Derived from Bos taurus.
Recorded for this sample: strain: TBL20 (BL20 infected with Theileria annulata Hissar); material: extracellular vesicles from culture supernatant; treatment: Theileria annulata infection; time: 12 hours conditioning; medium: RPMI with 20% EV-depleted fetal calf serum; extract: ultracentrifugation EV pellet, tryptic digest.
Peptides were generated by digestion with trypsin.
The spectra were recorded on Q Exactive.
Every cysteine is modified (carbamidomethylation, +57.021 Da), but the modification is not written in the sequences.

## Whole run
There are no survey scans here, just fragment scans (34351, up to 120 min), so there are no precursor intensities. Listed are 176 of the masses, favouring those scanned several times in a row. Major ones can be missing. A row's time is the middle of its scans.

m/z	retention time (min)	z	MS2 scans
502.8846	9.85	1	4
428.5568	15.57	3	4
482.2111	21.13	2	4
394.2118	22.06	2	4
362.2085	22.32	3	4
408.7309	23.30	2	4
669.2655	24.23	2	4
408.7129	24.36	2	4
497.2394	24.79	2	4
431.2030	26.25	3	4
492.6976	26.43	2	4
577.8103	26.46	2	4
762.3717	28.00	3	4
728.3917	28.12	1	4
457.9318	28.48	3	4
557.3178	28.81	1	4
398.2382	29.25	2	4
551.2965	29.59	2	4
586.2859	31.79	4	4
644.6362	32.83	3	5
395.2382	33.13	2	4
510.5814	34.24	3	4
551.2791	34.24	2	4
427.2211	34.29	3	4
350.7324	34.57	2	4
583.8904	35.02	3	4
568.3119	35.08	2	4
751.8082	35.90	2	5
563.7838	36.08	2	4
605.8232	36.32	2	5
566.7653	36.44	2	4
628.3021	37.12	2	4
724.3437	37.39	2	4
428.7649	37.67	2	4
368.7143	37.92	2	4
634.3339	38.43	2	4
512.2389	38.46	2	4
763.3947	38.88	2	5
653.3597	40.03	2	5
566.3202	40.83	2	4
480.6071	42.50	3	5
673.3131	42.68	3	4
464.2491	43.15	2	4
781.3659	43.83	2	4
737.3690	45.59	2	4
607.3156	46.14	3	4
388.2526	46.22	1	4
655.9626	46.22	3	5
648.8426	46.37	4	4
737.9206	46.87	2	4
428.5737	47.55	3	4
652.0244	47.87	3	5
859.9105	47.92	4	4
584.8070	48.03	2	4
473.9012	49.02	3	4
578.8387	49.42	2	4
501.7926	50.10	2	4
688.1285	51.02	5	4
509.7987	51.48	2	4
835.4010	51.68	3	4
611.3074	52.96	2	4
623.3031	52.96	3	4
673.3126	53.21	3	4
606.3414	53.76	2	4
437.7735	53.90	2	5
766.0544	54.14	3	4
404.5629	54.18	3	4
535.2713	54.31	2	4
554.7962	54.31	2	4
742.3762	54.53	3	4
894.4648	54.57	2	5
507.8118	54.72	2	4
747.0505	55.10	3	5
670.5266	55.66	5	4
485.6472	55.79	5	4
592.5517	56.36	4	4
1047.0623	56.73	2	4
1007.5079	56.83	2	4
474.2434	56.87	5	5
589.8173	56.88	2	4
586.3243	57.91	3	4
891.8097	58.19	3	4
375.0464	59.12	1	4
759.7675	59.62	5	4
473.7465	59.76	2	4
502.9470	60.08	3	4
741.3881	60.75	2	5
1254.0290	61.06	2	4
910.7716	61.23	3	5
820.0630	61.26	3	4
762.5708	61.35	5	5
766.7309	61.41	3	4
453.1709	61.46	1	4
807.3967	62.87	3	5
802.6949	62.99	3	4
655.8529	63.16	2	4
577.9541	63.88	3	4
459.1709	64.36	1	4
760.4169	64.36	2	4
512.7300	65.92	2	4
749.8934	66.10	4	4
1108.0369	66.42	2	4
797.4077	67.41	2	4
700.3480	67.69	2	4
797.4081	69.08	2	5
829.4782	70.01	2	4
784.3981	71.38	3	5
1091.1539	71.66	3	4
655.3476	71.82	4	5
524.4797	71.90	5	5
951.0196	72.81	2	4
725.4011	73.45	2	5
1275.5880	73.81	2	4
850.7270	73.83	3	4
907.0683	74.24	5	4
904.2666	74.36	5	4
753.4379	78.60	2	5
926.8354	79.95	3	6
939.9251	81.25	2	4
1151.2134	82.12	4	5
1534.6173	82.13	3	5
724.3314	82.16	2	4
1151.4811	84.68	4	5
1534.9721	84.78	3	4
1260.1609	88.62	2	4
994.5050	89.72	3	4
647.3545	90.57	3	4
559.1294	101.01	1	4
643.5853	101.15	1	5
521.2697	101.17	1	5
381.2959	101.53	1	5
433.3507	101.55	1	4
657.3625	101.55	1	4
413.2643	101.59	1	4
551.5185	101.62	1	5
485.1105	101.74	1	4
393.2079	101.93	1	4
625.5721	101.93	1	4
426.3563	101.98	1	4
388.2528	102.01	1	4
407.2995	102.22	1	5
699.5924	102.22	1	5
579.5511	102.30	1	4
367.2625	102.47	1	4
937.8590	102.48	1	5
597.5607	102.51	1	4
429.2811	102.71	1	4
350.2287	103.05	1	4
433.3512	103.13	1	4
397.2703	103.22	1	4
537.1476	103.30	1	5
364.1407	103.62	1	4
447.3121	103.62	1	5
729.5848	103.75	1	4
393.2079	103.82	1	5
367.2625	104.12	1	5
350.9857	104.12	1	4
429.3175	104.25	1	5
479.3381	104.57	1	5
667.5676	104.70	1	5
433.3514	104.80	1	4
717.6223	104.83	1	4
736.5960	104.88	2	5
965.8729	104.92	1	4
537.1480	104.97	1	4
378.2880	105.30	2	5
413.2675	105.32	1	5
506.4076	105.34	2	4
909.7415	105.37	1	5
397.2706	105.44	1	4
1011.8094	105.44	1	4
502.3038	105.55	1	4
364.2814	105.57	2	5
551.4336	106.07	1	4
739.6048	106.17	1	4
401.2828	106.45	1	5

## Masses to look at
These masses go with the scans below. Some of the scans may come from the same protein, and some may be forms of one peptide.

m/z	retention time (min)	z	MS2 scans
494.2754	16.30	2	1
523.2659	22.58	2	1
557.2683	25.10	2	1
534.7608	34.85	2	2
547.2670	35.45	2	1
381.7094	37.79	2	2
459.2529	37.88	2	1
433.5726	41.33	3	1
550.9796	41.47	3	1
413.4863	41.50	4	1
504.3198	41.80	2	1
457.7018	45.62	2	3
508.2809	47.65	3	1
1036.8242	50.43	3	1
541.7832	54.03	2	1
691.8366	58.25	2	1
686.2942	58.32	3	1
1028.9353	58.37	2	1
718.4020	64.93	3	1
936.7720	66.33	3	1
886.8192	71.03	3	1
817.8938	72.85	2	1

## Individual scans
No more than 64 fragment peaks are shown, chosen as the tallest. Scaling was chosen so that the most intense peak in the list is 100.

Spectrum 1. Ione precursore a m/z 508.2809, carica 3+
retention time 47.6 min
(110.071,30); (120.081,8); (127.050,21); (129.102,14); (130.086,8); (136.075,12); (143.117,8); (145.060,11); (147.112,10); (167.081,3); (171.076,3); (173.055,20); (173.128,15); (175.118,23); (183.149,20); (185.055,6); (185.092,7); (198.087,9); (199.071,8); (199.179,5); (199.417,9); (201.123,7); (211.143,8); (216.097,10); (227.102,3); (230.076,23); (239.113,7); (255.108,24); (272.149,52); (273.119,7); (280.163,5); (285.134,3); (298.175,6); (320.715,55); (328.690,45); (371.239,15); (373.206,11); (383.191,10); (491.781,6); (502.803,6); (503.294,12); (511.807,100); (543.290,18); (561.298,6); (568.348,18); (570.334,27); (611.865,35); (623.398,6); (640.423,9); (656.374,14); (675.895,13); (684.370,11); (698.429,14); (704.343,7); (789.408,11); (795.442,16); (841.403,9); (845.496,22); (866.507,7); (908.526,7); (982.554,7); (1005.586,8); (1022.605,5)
Fragment matches: 145.06 a(2); 173.06 b(2); 173.13 int(SL-CO); 175.12 y(1); 183.15 int(LP-CO); 198.09 int(GAS-H2O); 201.12 int(SL); 211.14 int(LP); 216.10 int(GAS); 230.08 b(3); 280.16 int(SLP-H2O); 298.18 int(SLP); 320.72 y(5) 2+; 371.24 y(3); 383.19 int(PIGD); 502.80 y(9)-H2O 2+; 503.29 y(9)-NH3 2+; 511.81 y(9) 2+; 568.35 y(10) 2+; 611.87 y(11) 2+; 623.40 y(5)-NH3; 640.42 y(5); 675.90 y(13) 2+; 795.44 y(7)-NH3; 908.53 y(8)-NH3; 1005.59 y(9)-NH3; 1022.61 y(9)
Proposed peptide: GDGASLPIGDLRPVR
Match confidence: 99%
Protein: Intercellular adhesion molecule 1 (ICAM1, Q95132)

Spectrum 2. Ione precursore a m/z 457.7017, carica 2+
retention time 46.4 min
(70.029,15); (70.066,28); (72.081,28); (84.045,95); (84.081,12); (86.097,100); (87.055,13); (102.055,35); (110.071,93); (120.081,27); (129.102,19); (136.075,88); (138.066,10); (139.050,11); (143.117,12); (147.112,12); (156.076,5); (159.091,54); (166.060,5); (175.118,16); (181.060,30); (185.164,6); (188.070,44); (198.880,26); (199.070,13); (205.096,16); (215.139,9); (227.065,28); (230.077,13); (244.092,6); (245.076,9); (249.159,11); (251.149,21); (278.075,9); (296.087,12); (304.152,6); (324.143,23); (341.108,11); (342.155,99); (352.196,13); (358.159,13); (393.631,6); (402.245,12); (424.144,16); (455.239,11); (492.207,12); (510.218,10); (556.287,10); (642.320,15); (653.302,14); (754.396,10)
Fragment matches: none made
Proposed peptide: no peptide assigned

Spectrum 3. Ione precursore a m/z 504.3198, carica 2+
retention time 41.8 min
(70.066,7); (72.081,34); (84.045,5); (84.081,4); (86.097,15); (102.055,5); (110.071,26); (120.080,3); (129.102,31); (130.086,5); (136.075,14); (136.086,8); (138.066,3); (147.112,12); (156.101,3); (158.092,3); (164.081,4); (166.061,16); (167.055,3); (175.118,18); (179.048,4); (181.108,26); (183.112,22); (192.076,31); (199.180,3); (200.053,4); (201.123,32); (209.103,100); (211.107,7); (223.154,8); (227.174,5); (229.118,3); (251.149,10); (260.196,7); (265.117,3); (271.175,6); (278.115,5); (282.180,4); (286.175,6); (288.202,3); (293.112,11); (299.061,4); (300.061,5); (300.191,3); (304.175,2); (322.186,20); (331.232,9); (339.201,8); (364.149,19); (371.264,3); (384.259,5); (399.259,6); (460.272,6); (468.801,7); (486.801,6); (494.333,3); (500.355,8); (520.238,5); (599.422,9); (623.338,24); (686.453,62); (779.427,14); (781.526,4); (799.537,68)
Fragment matches: 72.08 V immonium; 86.10 L/I immonium; 110.07 H immonium; 158.09 y(1)-NH3; 175.12 y(1); 181.11 a(2); 183.11 int(LS-H2O); 199.18 int(LL-CO); 201.12 int(LS); 209.10 b(2); 223.15 int(HL-CO); 227.17 int(LL); 251.15 int(HL); 271.18 y(2)-NH3; 282.18 int(LSV-H2O); 286.18 int(SVV); 288.20 y(2); 300.19 int(LSV); 304.18 b(3)-H2O; 322.19 b(3); 384.26 y(3)-NH3; 399.26 int(LSVV); 468.80 y(8) 2+; 500.36 y(4); 599.42 y(5); 686.45 y(6); 781.53 y(7)-H2O; 799.54 y(7)
Proposed peptide: AHLSVVLLR
Match confidence: 99%
Protein: Intercellular adhesion molecule 1 (ICAM1, Q95132) (or a close relative)

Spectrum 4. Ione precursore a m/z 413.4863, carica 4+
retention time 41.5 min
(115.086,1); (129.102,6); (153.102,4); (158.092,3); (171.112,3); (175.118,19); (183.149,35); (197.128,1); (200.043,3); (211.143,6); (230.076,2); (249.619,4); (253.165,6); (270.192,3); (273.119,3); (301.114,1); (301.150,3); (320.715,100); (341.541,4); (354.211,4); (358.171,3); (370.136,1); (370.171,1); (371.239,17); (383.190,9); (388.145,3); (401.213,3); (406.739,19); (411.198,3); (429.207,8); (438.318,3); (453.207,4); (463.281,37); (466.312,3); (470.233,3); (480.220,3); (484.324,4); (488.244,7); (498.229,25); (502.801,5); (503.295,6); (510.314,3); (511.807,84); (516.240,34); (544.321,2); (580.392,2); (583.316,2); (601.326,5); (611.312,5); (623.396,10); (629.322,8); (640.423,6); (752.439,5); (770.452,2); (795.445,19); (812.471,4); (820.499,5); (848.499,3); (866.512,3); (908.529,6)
Against scan 1, this peptide measures about 128.10 Da heavier. The peaks in common include that scan's y(1), y(3), y(5), y(5) 2+ and y(9) 2+. Shifted by that mass: that scan's b(2) to 301.15 (b(3) here), b(3) to 358.17 (b(4) here).
Fragment matches: 158.09 y(1)-NH3; 171.11 int(IG); 175.12 y(1); 183.15 int(LP-CO); 197.13 int(PV); 211.14 int(LP); 230.08 int(GDG); 249.62 b(6)-H2O 2+; 270.19 int(LR); 301.11 int(GDGA); 301.15 b(3); 320.72 y(5) 2+; 341.54 y(9) 3+; 354.21 y(3)-NH3; 358.17 b(4); 371.24 y(3); 383.19 int(PIGD); 401.21 a(5); 406.74 y(7) 2+; 411.20 b(5)-H2O; 429.21 b(5); 463.28 y(8) 2+; 466.31 int(LRPV); 488.24 a(6); 498.23 b(6)-H2O; 502.80 y(9)-H2O 2+; 503.30 y(9)-NH3 2+; 510.31 y(4)-NH3; 511.81 y(9) 2+; 516.24 b(6); 601.33 a(7); 611.31 b(7)-H2O; 623.40 y(5)-NH3; 629.32 b(7); 640.42 y(5); 795.45 y(7)-NH3; 812.47 y(7); 908.53 y(8)-NH3
Proposed peptide: KGDGASLPIGDLRPVR
Match confidence: 99%
Protein: Intercellular adhesion molecule 1 (ICAM1, Q95132)

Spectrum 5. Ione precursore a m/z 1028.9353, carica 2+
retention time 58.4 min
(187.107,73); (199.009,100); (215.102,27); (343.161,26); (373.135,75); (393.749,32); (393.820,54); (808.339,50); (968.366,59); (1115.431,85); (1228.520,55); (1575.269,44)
Fragment matches: 187.11 a(2); 215.10 b(2); 343.16 b(3); 373.14 int(QED); 808.34 y(6); 968.37 y(7); 1115.43 y(8); 1228.52 y(9)
Proposed peptide: DVQEDIELFCYSNCHK
Match confidence: 90%
Protein: Intercellular adhesion molecule 1 (ICAM1, Q95132)

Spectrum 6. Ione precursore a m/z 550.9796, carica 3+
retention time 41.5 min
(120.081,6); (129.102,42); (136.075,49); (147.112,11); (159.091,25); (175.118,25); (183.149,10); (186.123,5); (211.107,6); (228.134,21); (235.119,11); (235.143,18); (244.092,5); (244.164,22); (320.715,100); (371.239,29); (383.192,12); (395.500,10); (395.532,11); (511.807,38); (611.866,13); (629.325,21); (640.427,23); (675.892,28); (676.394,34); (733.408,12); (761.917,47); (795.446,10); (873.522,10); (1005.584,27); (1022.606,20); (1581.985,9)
The same neutral mass as scan 4, at another charge and at about the same time. Recurring here: scan 4's b(7), y(1), y(3), y(5), y(5) 2+ and y(9) 2+.
Fragment matches: 175.12 y(1); 186.12 b(2); 244.09 int(DGA); 320.72 y(5) 2+; 371.24 y(3); 383.19 int(PIGD); 511.81 y(9) 2+; 611.87 y(11) 2+; 629.33 b(7); 640.43 y(5); 675.89 y(13) 2+; 676.39 y(13) 2+ isotope; 733.41 y(14) 2+; 761.92 y(15) 2+; 795.45 y(7)-NH3; 1005.58 y(9)-NH3; 1022.61 y(9)
Proposed peptide: KGDGASLPIGDLRPVR
Match confidence: 99%
Protein: Intercellular adhesion molecule 1 (ICAM1, Q95132)

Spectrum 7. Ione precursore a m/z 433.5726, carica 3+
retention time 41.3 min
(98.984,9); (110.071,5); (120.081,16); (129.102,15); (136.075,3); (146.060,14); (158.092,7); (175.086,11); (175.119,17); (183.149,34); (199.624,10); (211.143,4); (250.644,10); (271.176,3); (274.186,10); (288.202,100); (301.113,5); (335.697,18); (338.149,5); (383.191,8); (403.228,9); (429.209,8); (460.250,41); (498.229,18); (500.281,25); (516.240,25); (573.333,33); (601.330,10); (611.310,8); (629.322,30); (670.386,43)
Compared with scan 4, this peptide measures about 352.22 Da lighter. Recurring here: that scan's b(5), b(6), b(7) and y(1). Moved by the same mass, divided by the ion's charge: scan 4's y(5) to 288.20 (y(2) here), y(7) to 460.25 (y(4) here), y(9) 2+ to 335.70 (y(6) 2+ here).
Fragment matches: 158.09 y(1)-NH3; 175.12 y(1); 183.15 int(LP-CO); 211.14 int(LP); 271.18 y(2)-NH3; 288.20 y(2); 301.11 int(GDGA); 335.70 y(6) 2+; 383.19 int(PIGD); 403.23 y(3); 429.21 b(5); 460.25 y(4); 498.23 b(6)-H2O; 516.24 b(6); 573.33 y(5); 601.33 a(7); 611.31 b(7)-H2O; 629.32 b(7); 670.39 y(6)
Proposed peptide: KGDGASLPIGDLR
Match confidence: 99%
Protein: Intercellular adhesion molecule 1 (ICAM1, Q95132)

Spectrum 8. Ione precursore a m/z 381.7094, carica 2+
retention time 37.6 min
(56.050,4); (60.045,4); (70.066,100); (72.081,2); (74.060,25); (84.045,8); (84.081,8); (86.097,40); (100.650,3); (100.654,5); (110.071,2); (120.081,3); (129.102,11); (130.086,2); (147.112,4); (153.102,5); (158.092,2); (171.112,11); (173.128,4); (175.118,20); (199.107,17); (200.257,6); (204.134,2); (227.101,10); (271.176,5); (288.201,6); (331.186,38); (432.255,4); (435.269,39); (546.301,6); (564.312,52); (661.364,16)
Fragment matches: 60.05 S immonium; 70.07 P immonium; 74.06 a(1); 84.08 K-NH3 immonium; 129.10 y(1)-H2O; 130.09 y(1)-NH3; 147.11 y(1); 171.11 a(2); 199.11 b(2); 331.19 y(6) 2+; 546.30 y(5)-H2O; 564.31 y(5); 661.36 y(6)
Proposed peptide: TPSSSRK
Match confidence: 40%
Other contenders: something else 60%
Protein: Putative coiled-coil domain-containing protein 196 (CCDC196, Q2YDE5), if the peptide is right

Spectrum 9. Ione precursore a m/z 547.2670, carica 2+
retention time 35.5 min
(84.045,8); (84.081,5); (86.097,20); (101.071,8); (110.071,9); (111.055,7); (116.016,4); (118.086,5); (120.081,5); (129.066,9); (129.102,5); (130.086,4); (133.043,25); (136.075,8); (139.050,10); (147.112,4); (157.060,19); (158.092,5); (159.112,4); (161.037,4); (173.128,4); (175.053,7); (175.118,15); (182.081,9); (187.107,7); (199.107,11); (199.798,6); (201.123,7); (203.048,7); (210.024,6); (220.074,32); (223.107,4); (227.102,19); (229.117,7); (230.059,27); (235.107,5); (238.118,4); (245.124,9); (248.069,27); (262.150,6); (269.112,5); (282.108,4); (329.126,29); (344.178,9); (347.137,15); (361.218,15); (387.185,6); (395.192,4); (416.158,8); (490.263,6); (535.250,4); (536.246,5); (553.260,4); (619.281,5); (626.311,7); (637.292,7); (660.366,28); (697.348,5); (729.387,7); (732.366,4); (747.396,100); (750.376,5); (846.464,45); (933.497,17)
Fragment matches: 84.05 E-H2O immonium; 86.10 L/I immonium; 133.04 a(1); 158.09 y(1)-NH3; 159.11 int(SV-CO); 173.13 int(SL-CO); 175.12 y(1); 187.11 int(SV); 201.12 int(SL); 220.07 a(2); 229.12 int(EV); 230.06 b(2)-H2O; 245.12 y(2)-NH3; 248.07 b(2); 262.15 y(2); 329.13 b(3)-H2O; 347.14 b(3); 361.22 y(3); 387.19 int(SLGE); 416.16 b(4)-H2O; 490.26 y(4); 660.37 y(6); 729.39 y(7)-H2O; 747.40 y(7); 846.46 y(8); 933.50 y(9)
Proposed peptide: CSVSLGEVSR
Match confidence: 99%
Protein: a variant or close relative of Intercellular adhesion molecule 1 (ICAM1, Q95132)

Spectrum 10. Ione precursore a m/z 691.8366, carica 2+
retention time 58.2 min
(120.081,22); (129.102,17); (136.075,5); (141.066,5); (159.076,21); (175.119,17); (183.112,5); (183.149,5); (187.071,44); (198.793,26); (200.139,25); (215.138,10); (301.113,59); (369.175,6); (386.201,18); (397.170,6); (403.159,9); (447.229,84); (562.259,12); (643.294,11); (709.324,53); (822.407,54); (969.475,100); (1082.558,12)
Fragment matches: 120.08 F immonium; 159.08 a(2); 175.12 y(1); 187.07 b(2); 301.11 b(3); 397.17 b(4)-NH3; 447.23 y(4); 562.26 y(5); 709.32 y(6); 822.41 y(7); 969.48 y(8); 1082.56 y(9)
Proposed peptide: GENIFIFDGSQR
Match confidence: 99%
Protein: Leukocyte surface antigen CD47 (CD47, Q9N0K1)

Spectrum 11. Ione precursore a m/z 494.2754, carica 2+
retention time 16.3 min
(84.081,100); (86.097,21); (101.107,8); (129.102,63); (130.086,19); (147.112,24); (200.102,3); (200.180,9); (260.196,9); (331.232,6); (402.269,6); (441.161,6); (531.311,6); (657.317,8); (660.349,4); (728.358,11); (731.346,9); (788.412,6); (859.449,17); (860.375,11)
Fragment matches: 84.08 K-NH3 immonium; 86.10 L/I immonium; 101.11 a(1); 129.10 y(1)-H2O; 130.09 y(1)-NH3; 147.11 y(1); 200.10 int(AQ); 260.20 y(2); 331.23 y(3); 402.27 y(4); 531.31 y(5); 657.32 b(6); 660.35 y(6); 728.36 b(7); 788.41 y(7); 859.45 y(8)
Proposed peptide: KAQEEAALK
Match confidence: 99%
Protein: Intercellular adhesion molecule 1 (ICAM1, Q95132)

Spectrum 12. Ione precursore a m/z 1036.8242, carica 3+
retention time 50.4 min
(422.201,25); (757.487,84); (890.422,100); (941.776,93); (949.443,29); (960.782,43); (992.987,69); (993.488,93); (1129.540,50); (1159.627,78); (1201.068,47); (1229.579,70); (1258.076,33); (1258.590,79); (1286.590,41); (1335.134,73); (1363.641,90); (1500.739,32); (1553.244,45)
Fragment matches: 422.20 b(5)-H2O; 757.49 y(7); 941.78 y(29) 3+; 960.78 y(30) 3+; 992.99 y(18) 2+; 993.49 y(18) 2+ isotope; 1159.63 y(11); 1201.07 y(23) 2+; 1229.58 y(24) 2+; 1258.08 y(25) 2+; 1286.59 y(26) 2+; 1335.13 y(27) 2+; 1363.64 y(28) 2+; 1500.74 y(14)
Proposed peptide: EVGPGPGGGGSGTNPACRPEDASEDTIGVLVR
Match confidence: 90%
Protein: Tumor necrosis factor receptor superfamily member 19L (RELT, F1N3F7)

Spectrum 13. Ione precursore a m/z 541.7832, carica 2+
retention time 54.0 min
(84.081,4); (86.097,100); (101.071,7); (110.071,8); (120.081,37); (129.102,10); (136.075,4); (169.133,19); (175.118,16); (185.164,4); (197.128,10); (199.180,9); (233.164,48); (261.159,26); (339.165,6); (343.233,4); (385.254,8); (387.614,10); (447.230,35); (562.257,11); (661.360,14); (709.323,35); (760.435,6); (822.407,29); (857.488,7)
Compared with scan 10, the neutral mass is about 300.11 Da lighter. Shared peaks include that scan's y(1), y(4), y(5), y(6) and y(7).
Fragment matches: 86.10 L/I immonium; 101.07 Q immonium; 120.08 F immonium; 175.12 y(1); 233.16 a(2); 261.16 b(2); 447.23 y(4); 562.26 y(5); 709.32 y(6); 822.41 y(7)
Proposed peptide: IFIFDGSQR
Match confidence: 99%
Protein: Leukocyte surface antigen CD47 (CD47, Q9N0K1)

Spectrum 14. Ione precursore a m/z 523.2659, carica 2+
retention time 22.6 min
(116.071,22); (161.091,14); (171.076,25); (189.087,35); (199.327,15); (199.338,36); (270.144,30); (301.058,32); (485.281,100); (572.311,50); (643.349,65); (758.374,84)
Fragment matches: 161.09 a(2); 171.08 b(2)-H2O; 189.09 b(2); 270.14 b(3)-H2O; 485.28 y(5); 572.31 y(6); 643.35 y(7); 758.37 y(8)
Proposed peptide: STVDASPAAGR(+14.02)
Match confidence: 85%
Other contenders: something else 15%
Protein: T-complex protein 1 subunit eta (CCT7, Q2NKZ1)

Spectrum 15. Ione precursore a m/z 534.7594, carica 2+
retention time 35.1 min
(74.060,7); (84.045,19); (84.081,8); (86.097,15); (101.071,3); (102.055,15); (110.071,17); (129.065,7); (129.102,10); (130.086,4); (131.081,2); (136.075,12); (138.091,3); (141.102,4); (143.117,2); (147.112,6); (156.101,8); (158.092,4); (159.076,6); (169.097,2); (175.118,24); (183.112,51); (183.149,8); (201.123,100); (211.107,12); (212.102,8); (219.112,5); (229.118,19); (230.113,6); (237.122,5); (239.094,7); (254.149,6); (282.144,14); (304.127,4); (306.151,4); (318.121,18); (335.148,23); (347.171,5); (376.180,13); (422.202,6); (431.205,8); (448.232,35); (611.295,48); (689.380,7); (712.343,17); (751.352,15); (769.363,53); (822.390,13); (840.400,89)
Fragment matches: 74.06 T immonium; 84.05 E-H2O immonium; 86.10 L/I immonium; 101.07 int(AG-CO); 102.06 a(1); 129.07 int(AG); 131.08 int(GT-CO); 136.08 Y immonium; 158.09 y(1)-NH3; 159.08 int(GT); 175.12 y(1); 201.12 a(2); 211.11 b(2)-H2O; 212.10 int(AGT-H2O); 229.12 b(2); 230.11 int(AGT); 282.14 b(3)-H2O; 306.15 y(4) 2+; 318.12 y(2)-NH3; 335.15 y(2); 376.18 y(6)-H2O 2+; 431.21 y(3)-NH3; 448.23 y(3); 611.30 y(4); 712.34 y(5); 751.35 y(6)-H2O; 769.36 y(6); 822.39 y(7)-H2O; 840.40 y(7)
Proposed peptide: EVAGTYLCR
Match confidence: 99%
Protein: Intercellular adhesion molecule 1 (ICAM1, Q95132)

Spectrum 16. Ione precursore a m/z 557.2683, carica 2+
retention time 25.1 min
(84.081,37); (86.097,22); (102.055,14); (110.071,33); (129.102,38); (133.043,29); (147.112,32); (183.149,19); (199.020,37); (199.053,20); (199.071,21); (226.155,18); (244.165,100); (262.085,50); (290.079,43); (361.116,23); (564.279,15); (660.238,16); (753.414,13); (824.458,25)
Fragment matches: 84.08 K-NH3 immonium; 86.10 L/I immonium; 102.06 E immonium; 129.10 y(1)-H2O; 133.04 a(1); 147.11 y(1); 226.16 y(2)-H2O; 244.17 y(2); 262.09 a(2); 290.08 b(2); 361.12 b(3); 660.24 b(6); 824.46 y(8)
Proposed peptide: CEAQGNPIPK
Match confidence: 99%
Protein: Intercellular adhesion molecule 1 (ICAM1, Q95132)

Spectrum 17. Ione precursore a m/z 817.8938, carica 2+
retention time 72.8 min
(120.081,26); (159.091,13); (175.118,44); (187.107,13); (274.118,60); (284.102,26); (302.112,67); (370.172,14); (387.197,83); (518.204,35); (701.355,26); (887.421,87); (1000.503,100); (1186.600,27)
Fragment matches: 120.08 F immonium; 159.09 W immonium; 175.12 y(1); 187.11 int(SV); 274.12 a(2); 284.10 b(2)-H2O; 302.11 b(2); 370.17 y(3)-NH3; 387.20 y(3); 518.20 b(4)-H2O; 701.36 y(6); 887.42 y(8); 1000.50 y(9); 1186.60 y(11)
Proposed peptide: DWFSVLGENTVPDR
Match confidence: 99%
Protein: Tetraspanin (TSPAN9, A0A3Q1LXV0)

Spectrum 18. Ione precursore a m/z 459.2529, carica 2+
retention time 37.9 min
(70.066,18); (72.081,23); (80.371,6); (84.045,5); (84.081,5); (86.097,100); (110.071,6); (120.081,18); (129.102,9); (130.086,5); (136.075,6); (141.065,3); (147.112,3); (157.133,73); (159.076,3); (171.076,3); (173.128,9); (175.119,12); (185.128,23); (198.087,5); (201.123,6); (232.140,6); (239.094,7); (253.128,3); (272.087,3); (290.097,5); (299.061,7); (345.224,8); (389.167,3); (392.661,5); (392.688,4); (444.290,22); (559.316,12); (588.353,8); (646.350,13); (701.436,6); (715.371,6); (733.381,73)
Fragment matches: 72.08 V immonium; 86.10 L/I immonium; 157.13 a(2); 173.13 int(LS-CO); 175.12 y(1); 185.13 b(2); 201.12 int(LS); 232.14 y(2); 272.09 int(SSD-H2O); 290.10 int(SSD); 345.22 y(3); 389.17 int(SSDV); 444.29 y(4); 559.32 y(5); 646.35 y(6); 715.37 y(7)-H2O; 733.38 y(7)
Proposed peptide: ALSSDVLGR
Match confidence: 99%
Protein: T-complex protein 1 subunit eta (CCT7, Q2NKZ1)

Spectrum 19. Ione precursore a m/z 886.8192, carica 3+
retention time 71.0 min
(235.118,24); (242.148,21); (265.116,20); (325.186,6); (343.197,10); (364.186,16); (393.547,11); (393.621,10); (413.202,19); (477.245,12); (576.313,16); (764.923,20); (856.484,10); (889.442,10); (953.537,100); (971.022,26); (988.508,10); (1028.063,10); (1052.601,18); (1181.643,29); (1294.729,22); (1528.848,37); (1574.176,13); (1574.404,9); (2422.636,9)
Fragment matches: 235.12 int(PH); 242.15 b(2); 265.12 int(TY); 325.19 b(3)-H2O; 343.20 b(3); 364.19 int(TYV); 413.20 int(PSID); 477.25 int(PHLE); 576.31 int(PHLEV); 764.92 y(14) 2+; 856.48 y(8); 953.54 y(9); 971.02 y(18) 2+; 1052.60 y(10); 1181.64 y(11); 1294.73 y(12); 1528.85 y(14)
Proposed peptide: LQTYVLPSIDPHLEVPPIVEVGSR
Match confidence: 90%
Protein: Intercellular adhesion molecule 1 (ICAM1, Q95132)

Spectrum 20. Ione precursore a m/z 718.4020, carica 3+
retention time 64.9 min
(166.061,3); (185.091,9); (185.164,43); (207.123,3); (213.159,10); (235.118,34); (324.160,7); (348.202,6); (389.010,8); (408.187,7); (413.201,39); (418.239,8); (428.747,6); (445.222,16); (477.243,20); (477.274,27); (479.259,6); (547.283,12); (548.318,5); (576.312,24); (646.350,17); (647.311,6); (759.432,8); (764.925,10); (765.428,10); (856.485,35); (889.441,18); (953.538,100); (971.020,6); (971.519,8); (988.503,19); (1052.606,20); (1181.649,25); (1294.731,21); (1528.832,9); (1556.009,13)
Relative to scan 19, the neutral mass is about 505.25 Da lighter. Recurring here: that scan's y(8), y(9), y(10), y(11), y(12), y(14), y(14) 2+ and y(18) 2+.
Fragment matches: 185.09 int(PS); 185.16 a(2); 207.12 int(PH-CO); 213.16 b(2); 235.12 int(PH); 348.20 int(PHL); 413.20 int(PSID); 418.24 y(4); 428.75 y(8) 2+; 477.24 int(PHLE); 477.27 y(9) 2+; 479.26 int(HLEV); 547.28 y(5); 576.31 int(PHLEV); 646.35 y(6); 647.31 int(PSIDPH); 759.43 y(7); 764.93 y(14) 2+; 765.43 y(14) 2+ isotope; 856.49 y(8); 953.54 y(9); 971.02 y(18) 2+; 971.52 y(18) 2+ isotope; 1052.61 y(10); 1181.65 y(11); 1294.73 y(12); 1528.83 y(14)
Proposed peptide: VLPSIDPHLEVPPIVEVGSR
Match confidence: 99%
Protein: Intercellular adhesion molecule 1 (ICAM1, Q95132)

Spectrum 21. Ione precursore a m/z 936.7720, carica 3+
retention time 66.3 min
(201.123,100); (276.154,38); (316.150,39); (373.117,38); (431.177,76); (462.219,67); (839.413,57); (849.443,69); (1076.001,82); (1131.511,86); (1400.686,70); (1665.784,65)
Fragment matches: 201.12 b(2); 276.15 y(2); 316.15 b(3); 373.12 int(PDC); 431.18 b(4); 462.22 y(4); 839.41 y(7); 1076.00 y(19) 2+; 1131.51 y(9); 1400.69 y(12)
Proposed peptide: SLDDLNPDCLGHAGLVYEYTLGEEK
Match confidence: 90%
Protein: T-complex protein 1 subunit zeta (CCT6A, Q3MHL7)

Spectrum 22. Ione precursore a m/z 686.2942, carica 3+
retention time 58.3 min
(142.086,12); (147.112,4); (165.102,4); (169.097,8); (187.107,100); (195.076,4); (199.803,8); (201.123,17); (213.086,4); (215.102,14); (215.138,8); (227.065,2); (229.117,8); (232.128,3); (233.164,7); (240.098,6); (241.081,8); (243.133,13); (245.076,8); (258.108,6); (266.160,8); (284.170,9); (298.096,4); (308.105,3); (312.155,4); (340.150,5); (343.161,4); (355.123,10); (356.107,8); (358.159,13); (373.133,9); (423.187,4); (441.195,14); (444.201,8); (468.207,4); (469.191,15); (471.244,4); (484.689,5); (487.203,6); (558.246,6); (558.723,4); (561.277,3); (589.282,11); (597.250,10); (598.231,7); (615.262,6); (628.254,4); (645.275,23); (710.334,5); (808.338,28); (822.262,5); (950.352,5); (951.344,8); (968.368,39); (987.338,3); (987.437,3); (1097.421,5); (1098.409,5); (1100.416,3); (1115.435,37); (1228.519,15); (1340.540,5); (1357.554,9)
The same neutral mass as scan 5, at another charge and at about the same time. Shared peaks include scan 5's b(2), b(3), y(6), y(7), y(8) and y(9).
Fragment matches: 147.11 y(1); 187.11 a(2); 201.12 int(DI-CO); 215.10 b(2); 215.14 int(IE-CO); 227.07 int(ED-H2O); 229.12 int(DI); 240.10 int(QE-H2O); 243.13 int(IE); 245.08 int(ED); 258.11 int(QE); 266.16 y(2)-H2O; 284.17 y(2); 298.10 int(CH); 308.11 int(FC); 340.15 int(EDI-H2O); 343.16 b(3); 355.12 int(QED-H2O); 358.16 int(EDI); 373.13 int(QED); 444.20 y(3); 471.24 int(DIEL); 484.69 y(7) 2+; 487.20 int(EDIE); 558.25 y(4); 628.25 y(5)-NH3; 645.28 y(5); 808.34 y(6); 950.35 y(7)-H2O; 951.34 y(7)-NH3; 968.37 y(7); 1097.42 y(8)-H2O; 1098.41 y(8)-NH3; 1115.44 y(8); 1228.52 y(9); 1340.54 y(10)-NH3; 1357.55 y(10)
Proposed peptide: DVQEDIELFCYSNCHK
Match confidence: 99%
Protein: Intercellular adhesion molecule 1 (ICAM1, Q95132)

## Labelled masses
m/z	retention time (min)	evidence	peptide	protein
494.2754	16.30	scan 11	KAQEEAALK	ICAM1
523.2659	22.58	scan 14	STVDASPAAGR(+14.02)	CCT7
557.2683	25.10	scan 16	CEAQGNPIPK	ICAM1
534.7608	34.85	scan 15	EVAGTYLCR	ICAM1
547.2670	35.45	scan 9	CSVSLGEVSR	a variant or close relative of ICAM1
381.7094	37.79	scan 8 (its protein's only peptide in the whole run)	TPSSSRK (only a guess)	CCDC196, if the peptide is right (rests on one peptide)
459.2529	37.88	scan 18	ALSSDVLGR	CCT7
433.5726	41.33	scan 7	KGDGASLPIGDLR	ICAM1
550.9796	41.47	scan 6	KGDGASLPIGDLRPVR	ICAM1
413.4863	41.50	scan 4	KGDGASLPIGDLRPVR	ICAM1
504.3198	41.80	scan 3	AHLSVVLLR	ICAM1 (or a close relative)
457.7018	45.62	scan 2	unknown	-
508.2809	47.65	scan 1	GDGASLPIGDLRPVR	ICAM1
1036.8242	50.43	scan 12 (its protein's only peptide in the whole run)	EVGPGPGGGGSGTNPACRPEDASEDTIGVLVR	RELT (rests on one peptide)
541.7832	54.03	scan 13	IFIFDGSQR	CD47
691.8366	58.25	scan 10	GENIFIFDGSQR	CD47
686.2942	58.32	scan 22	DVQEDIELFCYSNCHK	ICAM1
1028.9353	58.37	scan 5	DVQEDIELFCYSNCHK	ICAM1
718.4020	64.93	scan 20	VLPSIDPHLEVPPIVEVGSR	ICAM1
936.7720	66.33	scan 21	SLDDLNPDCLGHAGLVYEYTLGEEK	CCT6A
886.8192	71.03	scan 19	LQTYVLPSIDPHLEVPPIVEVGSR	ICAM1
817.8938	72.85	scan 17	DWFSVLGENTVPDR	TSPAN9

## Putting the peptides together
- Scans 1, 3, 4, 5, 6, 7, 9, 11, 15, 16, 19, 20 and 22: 11 peptides of Intercellular adhesion molecule 1 (ICAM1, Q95132) or of its close relatives.
- Scans 10 and 13: 2 peptides of Leukocyte surface antigen CD47 (CD47, Q9N0K1). These scans cover residues 62-73 of its 303 residues.
- Scans 14 and 18: 2 peptides of T-complex protein 1 subunit eta (CCT7, Q2NKZ1). These scans cover residues 336-344 and 525-535 of its 543 residues.